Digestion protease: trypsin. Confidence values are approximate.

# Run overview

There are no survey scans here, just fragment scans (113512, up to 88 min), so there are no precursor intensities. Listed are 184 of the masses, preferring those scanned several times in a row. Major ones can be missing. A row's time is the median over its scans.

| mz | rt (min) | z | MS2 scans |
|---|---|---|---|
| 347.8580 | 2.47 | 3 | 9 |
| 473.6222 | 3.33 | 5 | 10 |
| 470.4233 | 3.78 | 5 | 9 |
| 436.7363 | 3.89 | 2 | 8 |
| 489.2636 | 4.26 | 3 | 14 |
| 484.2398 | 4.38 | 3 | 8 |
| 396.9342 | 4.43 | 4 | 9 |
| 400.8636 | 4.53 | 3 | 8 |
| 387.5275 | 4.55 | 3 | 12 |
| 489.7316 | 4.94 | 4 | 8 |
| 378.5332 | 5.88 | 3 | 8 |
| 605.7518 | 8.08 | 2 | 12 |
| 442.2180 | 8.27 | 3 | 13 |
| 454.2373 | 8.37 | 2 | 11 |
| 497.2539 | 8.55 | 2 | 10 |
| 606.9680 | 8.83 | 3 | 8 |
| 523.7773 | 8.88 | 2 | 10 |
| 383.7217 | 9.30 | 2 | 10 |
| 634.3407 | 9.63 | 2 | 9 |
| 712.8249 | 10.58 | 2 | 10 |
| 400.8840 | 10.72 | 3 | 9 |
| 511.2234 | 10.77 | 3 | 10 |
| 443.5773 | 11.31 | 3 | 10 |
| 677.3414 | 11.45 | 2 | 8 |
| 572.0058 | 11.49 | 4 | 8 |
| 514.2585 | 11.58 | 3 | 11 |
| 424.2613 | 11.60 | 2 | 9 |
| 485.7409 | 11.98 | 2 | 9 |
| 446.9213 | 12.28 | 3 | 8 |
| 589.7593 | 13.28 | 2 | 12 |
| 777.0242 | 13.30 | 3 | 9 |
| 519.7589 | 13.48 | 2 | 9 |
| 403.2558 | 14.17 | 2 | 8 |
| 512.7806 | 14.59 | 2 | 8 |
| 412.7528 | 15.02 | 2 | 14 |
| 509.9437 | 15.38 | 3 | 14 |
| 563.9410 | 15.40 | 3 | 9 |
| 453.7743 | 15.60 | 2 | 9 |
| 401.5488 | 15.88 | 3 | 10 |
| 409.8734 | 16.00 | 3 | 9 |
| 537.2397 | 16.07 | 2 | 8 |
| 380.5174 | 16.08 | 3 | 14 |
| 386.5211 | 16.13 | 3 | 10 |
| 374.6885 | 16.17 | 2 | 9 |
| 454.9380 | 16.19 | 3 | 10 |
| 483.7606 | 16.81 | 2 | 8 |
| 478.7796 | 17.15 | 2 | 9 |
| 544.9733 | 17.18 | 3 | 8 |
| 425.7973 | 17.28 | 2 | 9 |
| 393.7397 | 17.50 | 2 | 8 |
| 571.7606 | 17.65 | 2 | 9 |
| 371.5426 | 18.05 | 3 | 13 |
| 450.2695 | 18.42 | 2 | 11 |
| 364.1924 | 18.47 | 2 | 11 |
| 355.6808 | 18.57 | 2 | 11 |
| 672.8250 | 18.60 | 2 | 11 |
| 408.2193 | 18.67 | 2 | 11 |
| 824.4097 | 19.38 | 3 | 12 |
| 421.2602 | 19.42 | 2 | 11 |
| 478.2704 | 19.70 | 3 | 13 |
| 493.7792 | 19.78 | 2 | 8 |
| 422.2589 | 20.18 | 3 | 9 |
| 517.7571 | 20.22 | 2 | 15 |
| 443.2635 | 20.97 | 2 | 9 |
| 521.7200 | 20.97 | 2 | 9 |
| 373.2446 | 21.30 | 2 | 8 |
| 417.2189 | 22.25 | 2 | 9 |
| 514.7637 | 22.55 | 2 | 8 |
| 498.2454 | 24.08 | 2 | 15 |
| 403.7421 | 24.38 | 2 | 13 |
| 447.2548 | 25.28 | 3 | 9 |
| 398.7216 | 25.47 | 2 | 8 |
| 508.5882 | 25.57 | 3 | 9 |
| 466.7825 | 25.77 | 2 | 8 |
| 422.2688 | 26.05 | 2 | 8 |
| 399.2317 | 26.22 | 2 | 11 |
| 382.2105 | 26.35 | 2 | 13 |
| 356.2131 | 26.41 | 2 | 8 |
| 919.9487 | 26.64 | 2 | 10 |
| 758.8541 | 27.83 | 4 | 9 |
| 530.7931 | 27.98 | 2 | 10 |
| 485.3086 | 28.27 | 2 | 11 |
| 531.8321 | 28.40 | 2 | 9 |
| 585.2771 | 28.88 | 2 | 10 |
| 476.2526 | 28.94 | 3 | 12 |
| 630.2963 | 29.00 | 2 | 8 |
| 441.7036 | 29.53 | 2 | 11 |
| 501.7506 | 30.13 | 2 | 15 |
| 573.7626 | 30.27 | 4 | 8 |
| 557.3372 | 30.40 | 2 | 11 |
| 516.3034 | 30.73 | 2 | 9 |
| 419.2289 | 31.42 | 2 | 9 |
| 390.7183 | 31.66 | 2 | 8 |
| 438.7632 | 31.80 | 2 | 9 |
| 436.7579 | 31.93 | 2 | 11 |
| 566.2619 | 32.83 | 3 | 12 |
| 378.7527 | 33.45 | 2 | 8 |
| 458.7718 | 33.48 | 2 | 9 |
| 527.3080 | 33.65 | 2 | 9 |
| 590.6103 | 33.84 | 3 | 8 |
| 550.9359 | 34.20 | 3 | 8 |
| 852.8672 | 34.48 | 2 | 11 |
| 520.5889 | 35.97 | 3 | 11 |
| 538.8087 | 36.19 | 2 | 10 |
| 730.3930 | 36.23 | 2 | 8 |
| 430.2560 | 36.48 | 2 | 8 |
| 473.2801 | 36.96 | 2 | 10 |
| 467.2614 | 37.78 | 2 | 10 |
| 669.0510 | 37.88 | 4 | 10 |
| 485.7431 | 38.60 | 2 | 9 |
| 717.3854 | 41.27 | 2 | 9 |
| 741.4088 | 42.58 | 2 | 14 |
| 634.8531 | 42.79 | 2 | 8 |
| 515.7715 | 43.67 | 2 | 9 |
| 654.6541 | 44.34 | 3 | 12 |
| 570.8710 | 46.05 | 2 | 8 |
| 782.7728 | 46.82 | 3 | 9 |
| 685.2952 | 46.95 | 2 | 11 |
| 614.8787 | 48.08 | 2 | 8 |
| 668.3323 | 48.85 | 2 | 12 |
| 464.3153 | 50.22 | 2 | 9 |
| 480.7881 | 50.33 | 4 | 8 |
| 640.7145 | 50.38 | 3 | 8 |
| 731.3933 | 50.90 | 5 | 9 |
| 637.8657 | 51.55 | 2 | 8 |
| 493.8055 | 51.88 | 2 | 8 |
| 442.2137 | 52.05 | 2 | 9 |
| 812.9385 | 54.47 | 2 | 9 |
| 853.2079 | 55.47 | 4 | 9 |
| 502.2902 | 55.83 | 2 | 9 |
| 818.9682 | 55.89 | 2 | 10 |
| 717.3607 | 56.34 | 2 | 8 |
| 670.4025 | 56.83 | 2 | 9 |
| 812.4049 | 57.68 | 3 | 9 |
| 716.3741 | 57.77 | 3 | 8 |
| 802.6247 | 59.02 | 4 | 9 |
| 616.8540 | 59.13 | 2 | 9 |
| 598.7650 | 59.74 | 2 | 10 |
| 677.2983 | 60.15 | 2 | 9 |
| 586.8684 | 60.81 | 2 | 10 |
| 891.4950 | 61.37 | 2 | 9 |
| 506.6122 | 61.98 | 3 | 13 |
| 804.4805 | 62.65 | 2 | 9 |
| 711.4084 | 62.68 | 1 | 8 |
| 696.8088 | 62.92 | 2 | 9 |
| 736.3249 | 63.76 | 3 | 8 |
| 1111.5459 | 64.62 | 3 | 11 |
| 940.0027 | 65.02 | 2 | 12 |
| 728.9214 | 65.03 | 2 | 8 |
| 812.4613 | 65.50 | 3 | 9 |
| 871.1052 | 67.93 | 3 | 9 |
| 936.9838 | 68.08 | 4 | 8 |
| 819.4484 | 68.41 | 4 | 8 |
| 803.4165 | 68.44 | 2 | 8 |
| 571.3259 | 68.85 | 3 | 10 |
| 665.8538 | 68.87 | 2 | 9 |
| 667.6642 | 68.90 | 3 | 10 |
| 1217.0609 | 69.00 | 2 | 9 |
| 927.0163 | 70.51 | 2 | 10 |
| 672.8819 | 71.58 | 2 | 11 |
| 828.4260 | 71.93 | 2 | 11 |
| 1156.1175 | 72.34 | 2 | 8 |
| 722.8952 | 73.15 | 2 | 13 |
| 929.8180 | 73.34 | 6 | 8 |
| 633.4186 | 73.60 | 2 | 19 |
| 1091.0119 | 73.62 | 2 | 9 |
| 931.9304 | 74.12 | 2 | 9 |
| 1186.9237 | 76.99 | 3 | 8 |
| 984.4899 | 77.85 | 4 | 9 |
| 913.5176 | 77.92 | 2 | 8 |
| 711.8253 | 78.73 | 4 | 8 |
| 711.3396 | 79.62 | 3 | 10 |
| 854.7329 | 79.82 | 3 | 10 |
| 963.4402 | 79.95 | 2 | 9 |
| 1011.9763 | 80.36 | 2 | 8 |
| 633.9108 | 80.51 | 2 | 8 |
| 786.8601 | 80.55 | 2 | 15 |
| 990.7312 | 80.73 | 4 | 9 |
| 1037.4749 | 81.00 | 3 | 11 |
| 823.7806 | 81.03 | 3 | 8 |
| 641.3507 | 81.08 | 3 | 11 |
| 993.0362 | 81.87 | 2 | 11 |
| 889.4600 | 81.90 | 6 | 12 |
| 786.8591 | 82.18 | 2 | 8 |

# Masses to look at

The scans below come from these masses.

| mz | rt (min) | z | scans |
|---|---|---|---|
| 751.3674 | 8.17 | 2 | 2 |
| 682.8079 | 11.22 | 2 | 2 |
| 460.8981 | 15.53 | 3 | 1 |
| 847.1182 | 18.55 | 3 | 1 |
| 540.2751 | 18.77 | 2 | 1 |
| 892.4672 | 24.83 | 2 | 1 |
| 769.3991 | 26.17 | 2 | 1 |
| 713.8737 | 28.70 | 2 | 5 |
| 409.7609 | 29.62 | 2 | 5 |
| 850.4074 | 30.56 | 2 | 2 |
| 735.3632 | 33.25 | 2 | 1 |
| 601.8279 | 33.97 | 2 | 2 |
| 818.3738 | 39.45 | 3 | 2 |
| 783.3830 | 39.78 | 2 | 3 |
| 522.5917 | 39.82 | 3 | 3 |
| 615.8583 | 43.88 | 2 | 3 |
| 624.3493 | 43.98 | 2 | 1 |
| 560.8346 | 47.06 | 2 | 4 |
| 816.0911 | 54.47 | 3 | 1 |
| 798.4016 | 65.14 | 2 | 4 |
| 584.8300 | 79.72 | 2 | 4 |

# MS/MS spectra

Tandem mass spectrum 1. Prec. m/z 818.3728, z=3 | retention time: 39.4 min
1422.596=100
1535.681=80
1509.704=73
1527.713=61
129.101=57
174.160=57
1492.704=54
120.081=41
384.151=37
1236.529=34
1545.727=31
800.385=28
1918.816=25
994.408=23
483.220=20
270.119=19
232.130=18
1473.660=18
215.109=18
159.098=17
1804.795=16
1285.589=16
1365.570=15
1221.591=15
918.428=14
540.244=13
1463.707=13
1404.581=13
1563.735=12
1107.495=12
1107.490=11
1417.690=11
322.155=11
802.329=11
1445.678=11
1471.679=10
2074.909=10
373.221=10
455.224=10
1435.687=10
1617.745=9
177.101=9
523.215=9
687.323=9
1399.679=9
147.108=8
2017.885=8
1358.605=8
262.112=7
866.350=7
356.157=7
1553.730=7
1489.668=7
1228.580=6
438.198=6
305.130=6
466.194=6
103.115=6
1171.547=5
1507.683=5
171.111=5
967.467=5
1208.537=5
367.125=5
Candidate: SVEM[+15.9949]HHEQLEEGLPGDNVGFNV
Match confidence: very high
Matched peaks:
| m/z | ion |
|---|---|
| 120.081 | imm. F |
| 232.130 | y2 |
| 384.151 | internal-PGDN |
| 483.220 | internal-PGDNV |
| 540.244 | internal-PGDNVG |
| 866.350 | b7 |
| 918.428 | y9 |
| 994.408 | b8 |
| 1107.490 | b9 |
| 1208.537 | a10 |
| 1236.529 | b10 |
| 1358.605 | b12-CH4SO |
| 1365.570 | b11 |
| 1404.581 | b12-H2O |
| 1422.596 | b12 |
| 1471.679 | b13-CH4SO |
| 1507.683 | a13 |
| 1535.681 | b13 |
| 1804.795 | b16 |
| 1918.816 | b17 |
| 2017.885 | b18 |
| 2074.909 | b19 |

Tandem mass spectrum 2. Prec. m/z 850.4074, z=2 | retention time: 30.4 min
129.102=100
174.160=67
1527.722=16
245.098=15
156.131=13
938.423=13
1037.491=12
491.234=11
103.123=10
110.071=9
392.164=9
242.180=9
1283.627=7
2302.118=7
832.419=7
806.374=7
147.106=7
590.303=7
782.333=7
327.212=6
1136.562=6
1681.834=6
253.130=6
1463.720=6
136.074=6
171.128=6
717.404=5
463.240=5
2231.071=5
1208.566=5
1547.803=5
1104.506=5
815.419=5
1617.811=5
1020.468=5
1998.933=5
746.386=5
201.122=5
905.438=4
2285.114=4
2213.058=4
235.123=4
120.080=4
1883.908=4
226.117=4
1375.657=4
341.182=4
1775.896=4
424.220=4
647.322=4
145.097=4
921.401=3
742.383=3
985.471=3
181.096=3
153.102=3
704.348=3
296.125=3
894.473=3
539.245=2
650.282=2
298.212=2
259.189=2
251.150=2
Candidate: TAPM[+15.9949]FVVGVNEDKYN
Match confidence: moderate
Runners-up: TAP[+15.9949]MFVVGVNEDKYN - very low
Matched peaks for the first candidate:
| m/z | ion |
|---|---|
| 120.080 | imm. F |
| 136.074 | imm. Y |
| 145.097 | a2 |
| 296.125 | y2 |
| 424.220 | y3 |
| 539.245 | y4 |
| 650.282 | y5-H2O |
| 782.333 | y6 |
| 921.401 | y8-NH3 |
| 938.423 | y8 |
| 1020.468 | y9-NH3 |
| 1037.491 | y9 |
| 1136.562 | y10 |
| 1283.627 | y11 |
| 1463.720 | y13-CH4SO |
| 1527.722 | y13 |

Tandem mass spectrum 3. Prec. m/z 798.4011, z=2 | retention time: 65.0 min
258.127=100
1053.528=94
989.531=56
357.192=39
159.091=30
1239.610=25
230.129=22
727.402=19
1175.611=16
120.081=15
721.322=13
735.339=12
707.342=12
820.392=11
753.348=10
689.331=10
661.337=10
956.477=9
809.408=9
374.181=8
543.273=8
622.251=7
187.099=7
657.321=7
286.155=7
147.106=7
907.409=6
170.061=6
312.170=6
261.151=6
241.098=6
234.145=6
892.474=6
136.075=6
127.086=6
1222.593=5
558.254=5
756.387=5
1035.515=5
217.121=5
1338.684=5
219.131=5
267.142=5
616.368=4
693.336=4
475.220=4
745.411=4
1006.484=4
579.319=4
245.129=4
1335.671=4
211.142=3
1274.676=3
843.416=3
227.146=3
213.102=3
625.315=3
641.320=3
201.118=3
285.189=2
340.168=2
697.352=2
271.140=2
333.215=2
Candidate: none found

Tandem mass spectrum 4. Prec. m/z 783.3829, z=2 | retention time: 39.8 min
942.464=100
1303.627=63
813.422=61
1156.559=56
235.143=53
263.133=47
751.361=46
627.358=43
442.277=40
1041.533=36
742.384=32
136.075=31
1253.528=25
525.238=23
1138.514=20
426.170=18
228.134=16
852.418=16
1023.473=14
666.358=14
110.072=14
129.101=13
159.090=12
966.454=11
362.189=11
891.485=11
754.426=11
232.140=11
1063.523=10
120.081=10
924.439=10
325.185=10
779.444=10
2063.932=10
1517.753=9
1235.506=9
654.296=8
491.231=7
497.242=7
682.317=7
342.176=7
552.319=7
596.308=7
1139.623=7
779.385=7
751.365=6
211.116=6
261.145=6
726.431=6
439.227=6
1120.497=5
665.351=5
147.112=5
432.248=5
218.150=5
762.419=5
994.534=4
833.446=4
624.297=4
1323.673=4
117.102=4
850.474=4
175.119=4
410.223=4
Candidate: VYFDVEADGQPLGR
Match confidence: very high
Matched peaks:
| m/z | ion |
|---|---|
| 120.081 | imm. F |
| 136.075 | imm. Y |
| 175.119 | y1 |
| 232.140 | y2 |
| 235.143 | a2 |
| 442.277 | y4 |
| 497.242 | a4 |
| 525.238 | b4 |
| 596.308 | a5 |
| 624.297 | b5 |
| 627.358 | y6 |
| 742.384 | y7 |
| 813.422 | y8 |
| 942.464 | y9 |
| 1041.533 | y10 |
| 1156.559 | y11 |
| 1303.627 | y12 |

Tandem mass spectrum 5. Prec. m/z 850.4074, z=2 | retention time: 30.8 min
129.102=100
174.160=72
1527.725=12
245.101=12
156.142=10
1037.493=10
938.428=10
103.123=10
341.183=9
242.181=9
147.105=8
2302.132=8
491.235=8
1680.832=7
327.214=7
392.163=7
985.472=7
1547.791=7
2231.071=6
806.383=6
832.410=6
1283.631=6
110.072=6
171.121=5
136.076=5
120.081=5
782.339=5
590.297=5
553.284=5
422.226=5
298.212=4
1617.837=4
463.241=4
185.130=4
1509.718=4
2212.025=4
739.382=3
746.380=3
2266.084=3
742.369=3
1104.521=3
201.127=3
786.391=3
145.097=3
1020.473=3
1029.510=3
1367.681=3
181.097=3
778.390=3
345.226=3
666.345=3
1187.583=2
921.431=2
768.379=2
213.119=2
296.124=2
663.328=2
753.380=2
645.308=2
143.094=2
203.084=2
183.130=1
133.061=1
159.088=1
Candidate: TAPM[+15.9949]FVVGVNEDKYN
Match confidence: moderate
Runners-up: TAP[+15.9949]MFVVGVNEDKYN - very low
Matched peaks for the first candidate:
| m/z | ion |
|---|---|
| 120.081 | imm. F |
| 133.061 | y1 |
| 136.076 | imm. Y |
| 145.097 | a2 |
| 296.124 | y2 |
| 645.308 | b6-H2O |
| 663.328 | b6 |
| 782.339 | y6 |
| 938.428 | y8 |
| 1020.473 | y9-NH3 |
| 1037.493 | y9 |
| 1283.631 | y11 |
| 1509.718 | y13-H2O |
| 1527.725 | y13 |

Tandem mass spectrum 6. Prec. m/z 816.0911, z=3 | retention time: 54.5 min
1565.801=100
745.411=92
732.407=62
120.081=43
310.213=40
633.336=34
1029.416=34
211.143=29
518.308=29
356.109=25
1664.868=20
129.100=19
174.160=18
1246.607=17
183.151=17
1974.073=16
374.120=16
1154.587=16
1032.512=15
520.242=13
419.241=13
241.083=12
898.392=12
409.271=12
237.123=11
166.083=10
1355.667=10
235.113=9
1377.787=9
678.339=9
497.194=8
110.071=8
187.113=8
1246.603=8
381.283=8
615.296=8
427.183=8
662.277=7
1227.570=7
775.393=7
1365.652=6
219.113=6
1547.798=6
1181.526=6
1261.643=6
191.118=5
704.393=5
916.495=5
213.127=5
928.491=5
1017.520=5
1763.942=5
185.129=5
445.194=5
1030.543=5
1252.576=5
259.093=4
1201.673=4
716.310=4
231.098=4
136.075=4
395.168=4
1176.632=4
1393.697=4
Candidate: EEDVPLVVPISNPEHLEMIGTK
Match confidence: high
Matched peaks:
| m/z | ion |
|---|---|
| 110.071 | imm. H |
| 231.098 | a2 |
| 241.083 | b2-H2O |
| 259.093 | b2 |
| 310.213 | internal-VPL |
| 356.109 | b3-H2O |
| 374.120 | b3 |
| 928.491 | y8 |
| 1154.587 | y10 |
| 1355.667 | y12 |
| 1547.798 | y14-H2O |
| 1565.801 | y14 |
| 1664.868 | y15 |
| 1763.942 | y16 |
| 1974.073 | y18 |

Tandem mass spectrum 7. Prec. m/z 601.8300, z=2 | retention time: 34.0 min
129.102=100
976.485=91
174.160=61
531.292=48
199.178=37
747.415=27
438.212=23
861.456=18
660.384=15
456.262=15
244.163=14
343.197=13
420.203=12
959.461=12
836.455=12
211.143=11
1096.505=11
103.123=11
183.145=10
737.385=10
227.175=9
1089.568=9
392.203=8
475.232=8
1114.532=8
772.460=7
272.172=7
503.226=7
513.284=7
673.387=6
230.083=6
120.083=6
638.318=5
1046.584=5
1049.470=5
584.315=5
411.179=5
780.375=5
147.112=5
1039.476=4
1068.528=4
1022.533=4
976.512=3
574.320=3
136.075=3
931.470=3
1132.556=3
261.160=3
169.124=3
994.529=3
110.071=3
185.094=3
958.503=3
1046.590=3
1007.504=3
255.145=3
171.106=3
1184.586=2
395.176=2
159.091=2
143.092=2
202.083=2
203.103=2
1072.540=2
Candidate: LLN[+0.9840]NSGFIAPR
Match confidence: very high
Matched peaks:
| m/z | ion |
|---|---|
| 120.083 | imm. F |
| 199.178 | a2 |
| 227.175 | b2 |
| 255.145 | y2-NH3 |
| 272.172 | y2 |
| 660.384 | y6 |
| 747.415 | y7 |
| 861.456 | y8 |
| 959.461 | y9-NH3 |
| 976.485 | y9 |
| 1072.540 | y10-NH3 |
| 1089.568 | y10 |

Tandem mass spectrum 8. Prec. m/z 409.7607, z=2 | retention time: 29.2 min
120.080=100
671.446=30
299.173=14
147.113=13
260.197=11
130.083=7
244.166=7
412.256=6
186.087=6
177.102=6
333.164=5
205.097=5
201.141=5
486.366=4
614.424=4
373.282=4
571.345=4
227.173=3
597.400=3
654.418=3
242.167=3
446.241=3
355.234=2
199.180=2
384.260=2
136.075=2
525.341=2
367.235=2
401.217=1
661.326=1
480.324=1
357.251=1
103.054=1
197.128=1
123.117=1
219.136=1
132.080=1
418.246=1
Candidate: FGQLILK
Match confidence: very high
Matched peaks:
| m/z | ion |
|---|---|
| 120.080 | imm. F |
| 147.113 | y1 |
| 177.102 | a2 |
| 186.087 | internal-GQ |
| 205.097 | b2 |
| 260.197 | y2 |
| 299.173 | internal-GQL |
| 355.234 | internal-QLI |
| 373.282 | y3 |
| 412.256 | internal-GQLI |
| 418.246 | a4 |
| 446.241 | b4 |
| 486.366 | y4 |
| 597.400 | y5-NH3 |
| 614.424 | y5 |
| 654.418 | y6-NH3 |
| 671.446 | y6 |

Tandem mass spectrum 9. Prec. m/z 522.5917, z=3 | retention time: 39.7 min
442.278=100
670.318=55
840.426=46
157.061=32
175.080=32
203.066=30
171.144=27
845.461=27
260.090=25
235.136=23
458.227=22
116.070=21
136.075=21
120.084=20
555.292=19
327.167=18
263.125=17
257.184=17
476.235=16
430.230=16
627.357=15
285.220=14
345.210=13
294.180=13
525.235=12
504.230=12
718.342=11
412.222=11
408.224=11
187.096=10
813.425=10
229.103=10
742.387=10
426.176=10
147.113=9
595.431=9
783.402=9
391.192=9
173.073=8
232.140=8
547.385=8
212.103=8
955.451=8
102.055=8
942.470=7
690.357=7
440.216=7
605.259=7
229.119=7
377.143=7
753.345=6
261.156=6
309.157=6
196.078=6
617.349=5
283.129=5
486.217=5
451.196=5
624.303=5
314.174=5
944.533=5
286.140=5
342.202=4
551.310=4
The same neutral mass as scan 4, at another charge and at about the same time. The peaks in common include that scan's b4, b5, y2, y4, y6, y7, y8 and y9.
Candidate: VYFDVEADGQPLGR
Match confidence: very high
Matched peaks:
| m/z | ion |
|---|---|
| 102.055 | imm. E |
| 136.075 | imm. Y |
| 232.140 | y2 |
| 442.278 | y4 |
| 525.235 | b4 |
| 624.303 | b5 |
| 627.357 | y6 |
| 742.387 | y7 |
| 753.345 | b6 |
| 813.425 | y8 |
| 942.470 | y9 |

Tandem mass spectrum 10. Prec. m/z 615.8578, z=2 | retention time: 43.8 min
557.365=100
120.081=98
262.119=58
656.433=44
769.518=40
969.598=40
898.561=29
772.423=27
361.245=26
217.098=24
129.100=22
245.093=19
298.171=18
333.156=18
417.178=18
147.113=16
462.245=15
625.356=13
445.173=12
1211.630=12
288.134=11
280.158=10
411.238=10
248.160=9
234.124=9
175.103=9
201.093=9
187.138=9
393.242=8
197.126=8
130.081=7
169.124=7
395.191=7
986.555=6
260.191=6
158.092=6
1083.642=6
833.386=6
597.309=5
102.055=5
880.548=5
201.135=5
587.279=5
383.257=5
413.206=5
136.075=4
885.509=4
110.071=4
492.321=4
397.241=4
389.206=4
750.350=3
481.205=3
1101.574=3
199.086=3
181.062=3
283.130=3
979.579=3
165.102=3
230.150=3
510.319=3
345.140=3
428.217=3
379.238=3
Candidate: FNAEIVPVTIK
Match confidence: very high
Matched peaks:
| m/z | ion |
|---|---|
| 102.055 | imm. E |
| 120.081 | imm. F |
| 147.113 | y1 |
| 197.126 | internal-VP |
| 234.124 | a2 |
| 245.093 | b2-NH3 |
| 262.119 | b2 |
| 333.156 | b3 |
| 361.245 | y3 |
| 397.241 | internal-VPVT |
| 428.217 | internal-NAEI |
| 445.173 | b4-NH3 |
| 557.365 | y5 |
| 656.433 | y6 |
| 769.518 | y7 |
| 880.548 | y8-H2O |
| 898.561 | y8 |
| 969.598 | y9 |
| 1083.642 | y10 |

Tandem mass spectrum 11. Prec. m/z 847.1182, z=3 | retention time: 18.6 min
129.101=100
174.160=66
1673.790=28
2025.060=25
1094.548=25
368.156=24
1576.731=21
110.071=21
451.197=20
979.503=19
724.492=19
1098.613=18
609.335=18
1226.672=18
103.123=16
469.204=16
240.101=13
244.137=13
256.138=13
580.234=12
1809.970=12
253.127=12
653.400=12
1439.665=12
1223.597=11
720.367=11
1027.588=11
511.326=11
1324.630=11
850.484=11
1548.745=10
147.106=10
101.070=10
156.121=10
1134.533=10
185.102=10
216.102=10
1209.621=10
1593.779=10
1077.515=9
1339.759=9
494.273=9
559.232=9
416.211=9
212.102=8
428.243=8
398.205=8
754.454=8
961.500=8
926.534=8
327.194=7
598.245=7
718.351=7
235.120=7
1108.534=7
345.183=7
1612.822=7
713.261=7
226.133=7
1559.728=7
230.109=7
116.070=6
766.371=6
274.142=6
Candidate: TTAAAVSQIGDGQIQATTATPKPSPK
Match confidence: very high
Matched peaks:
| m/z | ion |
|---|---|
| 101.070 | imm. Q |
| 129.101 | y1-H2O |
| 274.142 | b3 |
| 345.183 | b4 |
| 398.205 | b5-H2O |
| 416.211 | b5 |
| 428.243 | y4 |
| 653.400 | y6 |
| 754.454 | y7 |
| 926.534 | y9 |
| 1027.588 | y10 |
| 1098.613 | y11 |
| 1226.672 | y12 |
| 1339.759 | y13 |
| 1809.970 | y18 |
| 2025.060 | y20 |

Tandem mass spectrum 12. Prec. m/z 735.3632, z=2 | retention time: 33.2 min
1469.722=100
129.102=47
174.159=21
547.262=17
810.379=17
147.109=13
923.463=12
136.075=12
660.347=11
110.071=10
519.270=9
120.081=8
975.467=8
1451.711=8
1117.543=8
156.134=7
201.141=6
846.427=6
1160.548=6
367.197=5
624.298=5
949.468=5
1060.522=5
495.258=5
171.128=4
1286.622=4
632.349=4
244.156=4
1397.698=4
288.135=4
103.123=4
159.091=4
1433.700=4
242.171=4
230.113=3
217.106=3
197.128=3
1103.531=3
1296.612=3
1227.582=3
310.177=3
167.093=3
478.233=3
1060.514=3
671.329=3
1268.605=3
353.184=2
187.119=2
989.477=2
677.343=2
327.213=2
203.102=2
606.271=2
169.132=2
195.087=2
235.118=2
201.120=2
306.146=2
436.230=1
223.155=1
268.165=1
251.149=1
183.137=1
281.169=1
Candidate: [-17.0265]-QLQGHIWEQGYK
Match confidence: very high
Matched peaks:
| m/z | ion |
|---|---|
| 110.071 | imm. H |
| 129.102 | y1-H2O |
| 136.075 | imm. Y |
| 159.091 | imm. W |
| 197.128 | a2 |
| 310.177 | y2 |
| 353.184 | b3 |
| 367.197 | y3 |
| 436.230 | internal-LQGH |
| 478.233 | y4-NH3 |
| 495.258 | y4 |
| 519.270 | a5 |
| 547.262 | b5 |
| 624.298 | y5 |
| 632.349 | a6 |
| 660.347 | b6 |
| 671.329 | y11-NH3^2 |
| 810.379 | y6 |
| 846.427 | b7 |
| 923.463 | y7 |
| 975.467 | b8 |
| 1060.522 | y8 |
| 1103.531 | b9 |
| 1117.543 | y9 |
| 1160.548 | b10 |
| 1227.582 | y10-H2O |
| 1469.722 | p |

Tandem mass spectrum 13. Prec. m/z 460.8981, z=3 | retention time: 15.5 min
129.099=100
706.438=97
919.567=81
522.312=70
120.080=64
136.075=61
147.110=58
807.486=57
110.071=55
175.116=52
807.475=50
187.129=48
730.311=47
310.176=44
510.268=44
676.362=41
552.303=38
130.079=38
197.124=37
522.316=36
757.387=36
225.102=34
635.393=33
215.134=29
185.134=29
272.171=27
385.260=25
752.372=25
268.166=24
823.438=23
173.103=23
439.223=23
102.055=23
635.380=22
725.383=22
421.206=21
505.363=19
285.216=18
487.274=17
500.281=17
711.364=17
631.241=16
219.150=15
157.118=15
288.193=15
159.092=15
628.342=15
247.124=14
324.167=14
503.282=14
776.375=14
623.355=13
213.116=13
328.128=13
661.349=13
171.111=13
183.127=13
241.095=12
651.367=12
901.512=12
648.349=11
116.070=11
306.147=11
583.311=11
Candidate: VSHYQDVLEYK
Match confidence: very high
Matched peaks:
| m/z | ion |
|---|---|
| 102.055 | imm. E |
| 110.071 | imm. H |
| 136.075 | imm. Y |
| 147.110 | y1 |
| 310.176 | y2 |
| 324.167 | b3 |
| 421.206 | y3-H2O |
| 439.223 | y3 |
| 552.303 | y4 |
| 651.367 | y5 |
| 730.311 | b6 |

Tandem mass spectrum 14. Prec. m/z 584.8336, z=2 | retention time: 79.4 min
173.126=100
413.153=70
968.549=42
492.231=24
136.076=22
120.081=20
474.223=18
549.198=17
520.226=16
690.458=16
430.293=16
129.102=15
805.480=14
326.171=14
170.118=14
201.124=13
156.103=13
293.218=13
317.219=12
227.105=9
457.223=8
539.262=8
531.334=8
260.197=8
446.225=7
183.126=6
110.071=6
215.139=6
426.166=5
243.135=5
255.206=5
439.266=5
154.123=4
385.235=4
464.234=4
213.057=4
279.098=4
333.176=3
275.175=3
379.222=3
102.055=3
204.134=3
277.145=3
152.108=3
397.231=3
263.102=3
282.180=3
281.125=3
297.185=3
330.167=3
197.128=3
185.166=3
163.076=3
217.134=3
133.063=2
Candidate: SIYDFILGLK
Match confidence: very high
Matched peaks:
| m/z | ion |
|---|---|
| 120.081 | imm. F |
| 129.102 | y1-H2O |
| 136.076 | imm. Y |
| 173.126 | a2 |
| 201.124 | b2 |
| 260.197 | y2 |
| 317.219 | y3 |
| 426.166 | internal-YDF |
| 690.458 | y6 |
| 805.480 | y7 |
| 968.549 | y8 |

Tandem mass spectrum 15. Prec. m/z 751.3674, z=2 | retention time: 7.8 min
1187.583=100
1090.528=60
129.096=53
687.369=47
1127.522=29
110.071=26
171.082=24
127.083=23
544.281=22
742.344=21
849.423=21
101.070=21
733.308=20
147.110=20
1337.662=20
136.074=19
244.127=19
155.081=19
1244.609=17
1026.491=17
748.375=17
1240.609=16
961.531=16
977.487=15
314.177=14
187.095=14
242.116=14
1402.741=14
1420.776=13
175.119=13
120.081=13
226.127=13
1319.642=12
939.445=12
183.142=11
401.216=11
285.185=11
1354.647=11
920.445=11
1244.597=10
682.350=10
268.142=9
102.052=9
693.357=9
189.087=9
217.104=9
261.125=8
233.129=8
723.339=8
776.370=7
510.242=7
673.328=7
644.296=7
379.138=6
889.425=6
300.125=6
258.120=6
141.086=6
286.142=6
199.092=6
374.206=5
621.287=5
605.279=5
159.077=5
Candidate: YPLTSYEEENKK via the M+1 peak
Match confidence: very high
Matched peaks:
| m/z | ion |
|---|---|
| 136.074 | imm. Y |
| 233.129 | a2 |
| 261.125 | b2 |
| 374.206 | b3 |
| 544.281 | b5-H2O |
| 742.344 | p-NH3^2 |
| 776.370 | y6 |
| 939.445 | y7 |
| 1026.491 | y8 |
| 1127.522 | y9 |
| 1240.609 | y10 |
| 1319.642 | y11-H2O |
| 1337.662 | y11 |

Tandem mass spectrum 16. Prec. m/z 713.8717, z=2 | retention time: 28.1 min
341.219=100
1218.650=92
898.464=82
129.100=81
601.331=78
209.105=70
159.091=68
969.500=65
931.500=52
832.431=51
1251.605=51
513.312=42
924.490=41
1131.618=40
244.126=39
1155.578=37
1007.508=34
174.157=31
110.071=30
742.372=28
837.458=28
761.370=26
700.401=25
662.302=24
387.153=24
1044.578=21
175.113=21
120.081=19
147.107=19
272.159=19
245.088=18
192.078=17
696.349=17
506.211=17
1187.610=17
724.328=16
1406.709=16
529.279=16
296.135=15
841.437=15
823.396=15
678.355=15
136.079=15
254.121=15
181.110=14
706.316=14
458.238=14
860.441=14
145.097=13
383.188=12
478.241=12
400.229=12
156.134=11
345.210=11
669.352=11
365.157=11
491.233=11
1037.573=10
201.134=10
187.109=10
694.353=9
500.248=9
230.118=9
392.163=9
Candidate: AHSSIVGFDLPQR
Match confidence: high
Matched peaks:
| m/z | ion |
|---|---|
| 110.071 | imm. H |
| 120.081 | imm. F |
| 181.110 | a2 |
| 209.105 | b2 |
| 296.135 | b3 |
| 365.157 | b4-H2O |
| 400.229 | y3 |
| 478.241 | b5-H2O |
| 513.312 | y4 |
| 669.352 | y12-H2O^2 |
| 678.355 | y12^2 |
| 832.431 | y7 |
| 931.500 | y8 |
| 1044.578 | y9 |
| 1131.618 | y10 |
| 1218.650 | y11 |

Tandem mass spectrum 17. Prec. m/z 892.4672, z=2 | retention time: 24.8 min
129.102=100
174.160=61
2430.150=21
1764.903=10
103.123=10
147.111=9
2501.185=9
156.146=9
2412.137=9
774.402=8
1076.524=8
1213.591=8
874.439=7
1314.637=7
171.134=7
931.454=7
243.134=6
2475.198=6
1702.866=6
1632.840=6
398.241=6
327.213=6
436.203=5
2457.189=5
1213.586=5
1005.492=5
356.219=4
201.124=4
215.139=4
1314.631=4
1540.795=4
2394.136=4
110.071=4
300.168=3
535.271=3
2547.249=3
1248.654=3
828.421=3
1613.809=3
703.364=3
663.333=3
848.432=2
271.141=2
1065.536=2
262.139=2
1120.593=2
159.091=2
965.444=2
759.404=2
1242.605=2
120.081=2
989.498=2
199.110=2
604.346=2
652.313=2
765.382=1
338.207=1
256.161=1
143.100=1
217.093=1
Candidate: ELLLTHANDIQVSSDK via the M+1 peak
Match confidence: very high
Matched peaks:
| m/z | ion |
|---|---|
| 110.071 | imm. H |
| 129.102 | y1-H2O |
| 147.111 | y1 |
| 215.139 | a2 |
| 243.134 | b2 |
| 262.139 | y2 |
| 338.207 | b3-H2O |
| 356.219 | b3 |
| 436.203 | y4 |
| 535.271 | y5 |
| 663.333 | y6 |
| 989.498 | b9-H2O |
| 1005.492 | y9 |
| 1076.524 | y10 |
| 1120.593 | b10 |
| 1213.586 | y11 |
| 1248.654 | b11 |
| 1314.631 | y12 |
| 1540.795 | y14 |

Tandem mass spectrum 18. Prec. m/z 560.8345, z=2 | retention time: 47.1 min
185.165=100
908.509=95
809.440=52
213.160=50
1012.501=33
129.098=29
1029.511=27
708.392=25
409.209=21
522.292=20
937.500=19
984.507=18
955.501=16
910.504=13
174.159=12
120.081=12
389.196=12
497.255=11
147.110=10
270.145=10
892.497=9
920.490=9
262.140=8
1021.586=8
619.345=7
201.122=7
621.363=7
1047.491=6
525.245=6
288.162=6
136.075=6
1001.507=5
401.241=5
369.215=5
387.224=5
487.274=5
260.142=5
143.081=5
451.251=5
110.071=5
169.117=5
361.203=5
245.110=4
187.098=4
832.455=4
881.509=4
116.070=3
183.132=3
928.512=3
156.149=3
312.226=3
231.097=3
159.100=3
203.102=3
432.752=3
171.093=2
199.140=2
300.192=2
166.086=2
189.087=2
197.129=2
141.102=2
Candidate: VIVTSVLFDK
Match confidence: very high
Matched peaks:
| m/z | ion |
|---|---|
| 120.081 | imm. F |
| 185.165 | a2 |
| 189.087 | internal-TS |
| 201.122 | internal-VT |
| 213.160 | b2 |
| 245.110 | y2-NH3 |
| 262.140 | y2 |
| 300.192 | internal-SVL |
| 312.226 | b3 |
| 387.224 | internal-VTSV |
| 401.241 | internal-IVTS |
| 409.209 | y3 |
| 522.292 | y4 |
| 621.363 | y5 |
| 708.392 | y6 |
| 809.440 | y7 |
| 908.509 | y8 |
| 1021.586 | y9 |

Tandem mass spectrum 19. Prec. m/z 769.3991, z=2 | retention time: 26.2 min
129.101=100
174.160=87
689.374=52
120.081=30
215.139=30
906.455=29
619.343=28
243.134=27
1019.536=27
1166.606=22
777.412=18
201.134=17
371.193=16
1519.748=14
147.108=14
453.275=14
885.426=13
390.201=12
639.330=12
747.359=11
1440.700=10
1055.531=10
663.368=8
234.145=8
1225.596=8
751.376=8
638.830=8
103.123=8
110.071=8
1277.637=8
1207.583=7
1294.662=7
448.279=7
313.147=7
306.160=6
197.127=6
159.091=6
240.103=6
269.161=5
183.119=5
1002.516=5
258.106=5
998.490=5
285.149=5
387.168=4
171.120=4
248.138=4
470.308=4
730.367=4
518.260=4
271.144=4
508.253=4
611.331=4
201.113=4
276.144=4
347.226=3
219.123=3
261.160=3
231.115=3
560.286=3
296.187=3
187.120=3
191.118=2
Candidate: IEQFLENSQTLSK via the M+1 peak
Match confidence: very high
Matched peaks:
| m/z | ion |
|---|---|
| 120.081 | imm. F |
| 129.101 | y1-H2O |
| 215.139 | a2 |
| 234.145 | y2 |
| 243.134 | b2 |
| 347.226 | y3 |
| 371.193 | b3 |
| 390.201 | internal-FLE |
| 448.279 | y4 |
| 518.260 | b4 |
| 638.830 | y11-H2O^2 |
| 639.330 | y11-H2O^2 M+1 |
| 663.368 | y6 |
| 777.412 | y7 |
| 906.455 | y8 |
| 1002.516 | y9-NH3 |
| 1019.536 | y9 |
| 1166.606 | y10 |
| 1277.637 | y11-NH3 |
| 1294.662 | y11 |

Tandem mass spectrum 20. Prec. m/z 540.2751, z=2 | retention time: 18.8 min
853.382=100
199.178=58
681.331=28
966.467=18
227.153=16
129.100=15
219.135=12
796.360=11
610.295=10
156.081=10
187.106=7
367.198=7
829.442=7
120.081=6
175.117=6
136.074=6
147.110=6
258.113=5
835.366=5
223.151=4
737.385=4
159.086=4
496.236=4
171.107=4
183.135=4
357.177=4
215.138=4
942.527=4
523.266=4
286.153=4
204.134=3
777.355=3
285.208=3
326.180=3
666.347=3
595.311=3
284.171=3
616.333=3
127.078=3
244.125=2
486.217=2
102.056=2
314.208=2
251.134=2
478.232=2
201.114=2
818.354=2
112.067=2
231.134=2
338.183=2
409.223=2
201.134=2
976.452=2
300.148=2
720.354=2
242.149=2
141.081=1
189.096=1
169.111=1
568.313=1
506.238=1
Candidate: LLGDASNSFR
Match confidence: very high
Matched peaks:
| m/z | ion |
|---|---|
| 120.081 | imm. F |
| 175.117 | y1 |
| 199.178 | a2 |
| 357.177 | internal-LGDA |
| 409.223 | y3 |
| 506.238 | y4-NH3 |
| 523.266 | y4 |
| 610.295 | y5 |
| 681.331 | y6 |
| 796.360 | y7 |
| 835.366 | y8-H2O |
| 853.382 | y8 |
| 966.467 | y9 |
Apparently also in the isolation window: LIDAAVEYGK/2 at m/z 539.79, with y2 204.134, y3 367.198, y5 595.311, y6 666.347, y7 737.385

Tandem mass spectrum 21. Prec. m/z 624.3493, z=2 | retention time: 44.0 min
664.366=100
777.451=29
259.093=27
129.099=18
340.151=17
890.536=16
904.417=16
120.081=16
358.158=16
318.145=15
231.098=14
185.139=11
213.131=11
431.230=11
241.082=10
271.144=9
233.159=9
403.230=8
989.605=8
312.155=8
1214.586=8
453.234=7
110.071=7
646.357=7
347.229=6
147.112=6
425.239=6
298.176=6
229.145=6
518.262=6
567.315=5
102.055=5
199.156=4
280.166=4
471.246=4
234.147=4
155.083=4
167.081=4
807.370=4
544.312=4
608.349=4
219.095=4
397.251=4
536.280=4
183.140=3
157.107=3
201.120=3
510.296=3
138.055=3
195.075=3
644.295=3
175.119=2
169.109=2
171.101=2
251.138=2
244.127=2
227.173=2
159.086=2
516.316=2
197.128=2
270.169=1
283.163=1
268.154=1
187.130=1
Candidate: EEVLLPGYLSK
Match confidence: very high
Matched peaks:
| m/z | ion |
|---|---|
| 102.055 | a1 |
| 147.112 | y1 |
| 155.083 | internal-PG |
| 231.098 | a2 |
| 234.147 | y2 |
| 241.082 | b2-H2O |
| 259.093 | b2 |
| 318.145 | internal-PGY |
| 340.151 | b3-H2O |
| 347.229 | y3 |
| 358.158 | b3 |
| 431.230 | internal-LPGY |
| 453.234 | b4-H2O |
| 471.246 | b4 |
| 510.296 | y4 |
| 518.262 | internal-PGYLS |
| 567.315 | y5 |
| 646.357 | y6-H2O |
| 664.366 | y6 |
| 777.451 | y7 |
| 890.536 | y8 |
| 989.605 | y9 |

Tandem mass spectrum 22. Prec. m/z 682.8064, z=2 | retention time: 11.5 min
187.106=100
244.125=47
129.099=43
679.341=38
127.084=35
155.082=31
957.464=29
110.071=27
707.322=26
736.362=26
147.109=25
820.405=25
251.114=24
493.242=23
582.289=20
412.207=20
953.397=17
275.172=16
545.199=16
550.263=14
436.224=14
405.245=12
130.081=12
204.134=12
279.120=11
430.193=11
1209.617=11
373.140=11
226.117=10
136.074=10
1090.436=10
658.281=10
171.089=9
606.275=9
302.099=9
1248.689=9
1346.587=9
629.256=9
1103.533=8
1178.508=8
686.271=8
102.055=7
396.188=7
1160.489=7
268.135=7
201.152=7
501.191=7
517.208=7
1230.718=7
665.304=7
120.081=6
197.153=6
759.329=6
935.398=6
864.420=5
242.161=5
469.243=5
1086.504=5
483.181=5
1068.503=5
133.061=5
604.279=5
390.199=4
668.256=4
Candidate: DYEHLTSEDAGK
Match confidence: high
Matched peaks:
| m/z | ion |
|---|---|
| 102.055 | imm. E |
| 110.071 | imm. H |
| 136.074 | imm. Y |
| 187.106 | y2-NH3 |
| 204.134 | y2 |
| 275.172 | y3 |
| 390.199 | y4 |
| 517.208 | a4 |
| 545.199 | b4 |
| 606.275 | y6 |
| 658.281 | b5 |
| 707.322 | y7 |
| 759.329 | b6 |
| 820.405 | y8 |
| 957.464 | y9 |
| 1068.503 | y10-H2O |
| 1086.504 | y10 |
| 1090.436 | b9 |

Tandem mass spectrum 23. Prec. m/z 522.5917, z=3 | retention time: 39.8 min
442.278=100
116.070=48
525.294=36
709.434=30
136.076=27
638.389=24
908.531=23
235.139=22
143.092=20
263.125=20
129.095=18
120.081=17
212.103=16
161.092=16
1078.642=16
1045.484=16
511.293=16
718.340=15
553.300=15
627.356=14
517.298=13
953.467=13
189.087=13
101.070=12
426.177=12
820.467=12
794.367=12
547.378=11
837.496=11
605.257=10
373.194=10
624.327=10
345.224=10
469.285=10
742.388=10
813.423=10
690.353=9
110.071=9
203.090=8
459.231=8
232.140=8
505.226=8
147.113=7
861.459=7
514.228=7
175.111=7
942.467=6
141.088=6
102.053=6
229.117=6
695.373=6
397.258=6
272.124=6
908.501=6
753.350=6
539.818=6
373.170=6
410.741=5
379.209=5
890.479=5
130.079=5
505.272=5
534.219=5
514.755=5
The same precursor as scan 9 and at about the same time. Shared peaks include that scan's b6, y2, y4, y6, y7, y8 and y9.
Candidate: VYFDVEADGQPLGR
Match confidence: very high
Matched peaks:
| m/z | ion |
|---|---|
| 101.070 | imm. Q |
| 120.081 | imm. F |
| 136.076 | imm. Y |
| 232.140 | y2 |
| 345.224 | y3 |
| 442.278 | y4 |
| 627.356 | y6 |
| 742.388 | y7 |
| 753.350 | b6 |
| 813.423 | y8 |
| 942.467 | y9 |
Apparently also in the isolation window: STTTVGLAQALGAHLK/3 at m/z 523.30, with y1 147.113, b2 189.087, y3 397.258, y7 709.434, y8 837.496, y9 908.531, y11 1078.642

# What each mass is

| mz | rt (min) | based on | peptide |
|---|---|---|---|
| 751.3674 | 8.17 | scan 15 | YPLTSYEEENKK via the M+1 peak |
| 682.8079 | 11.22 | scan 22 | DYEHLTSEDAGK |
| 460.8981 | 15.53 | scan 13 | VSHYQDVLEYK |
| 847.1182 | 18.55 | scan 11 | TTAAAVSQIGDGQIQATTATPKPSPK |
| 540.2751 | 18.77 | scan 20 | LLGDASNSFR |
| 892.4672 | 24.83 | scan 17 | ELLLTHANDIQVSSDK via the M+1 peak |
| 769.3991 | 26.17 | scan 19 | IEQFLENSQTLSK via the M+1 peak |
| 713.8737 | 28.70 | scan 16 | AHSSIVGFDLPQR |
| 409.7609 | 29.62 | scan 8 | FGQLILK |
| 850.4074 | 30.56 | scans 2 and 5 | TAPM[+15.9949]FVVGVNEDKYN (site uncertain) |
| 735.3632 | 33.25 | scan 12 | [-17.0265]-QLQGHIWEQGYK |
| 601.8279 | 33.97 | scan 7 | LLN[+0.9840]NSGFIAPR |
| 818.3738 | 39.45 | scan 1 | SVEM[+15.9949]HHEQLEEGLPGDNVGFNV |
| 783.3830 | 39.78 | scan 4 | VYFDVEADGQPLGR |
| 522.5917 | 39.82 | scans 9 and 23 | VYFDVEADGQPLGR |
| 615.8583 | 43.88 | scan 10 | FNAEIVPVTIK |
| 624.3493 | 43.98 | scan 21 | EEVLLPGYLSK |
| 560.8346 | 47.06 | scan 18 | VIVTSVLFDK |
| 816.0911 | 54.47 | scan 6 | EEDVPLVVPISNPEHLEMIGTK |
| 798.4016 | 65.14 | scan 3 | not assigned |
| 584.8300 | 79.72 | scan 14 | SIYDFILGLK |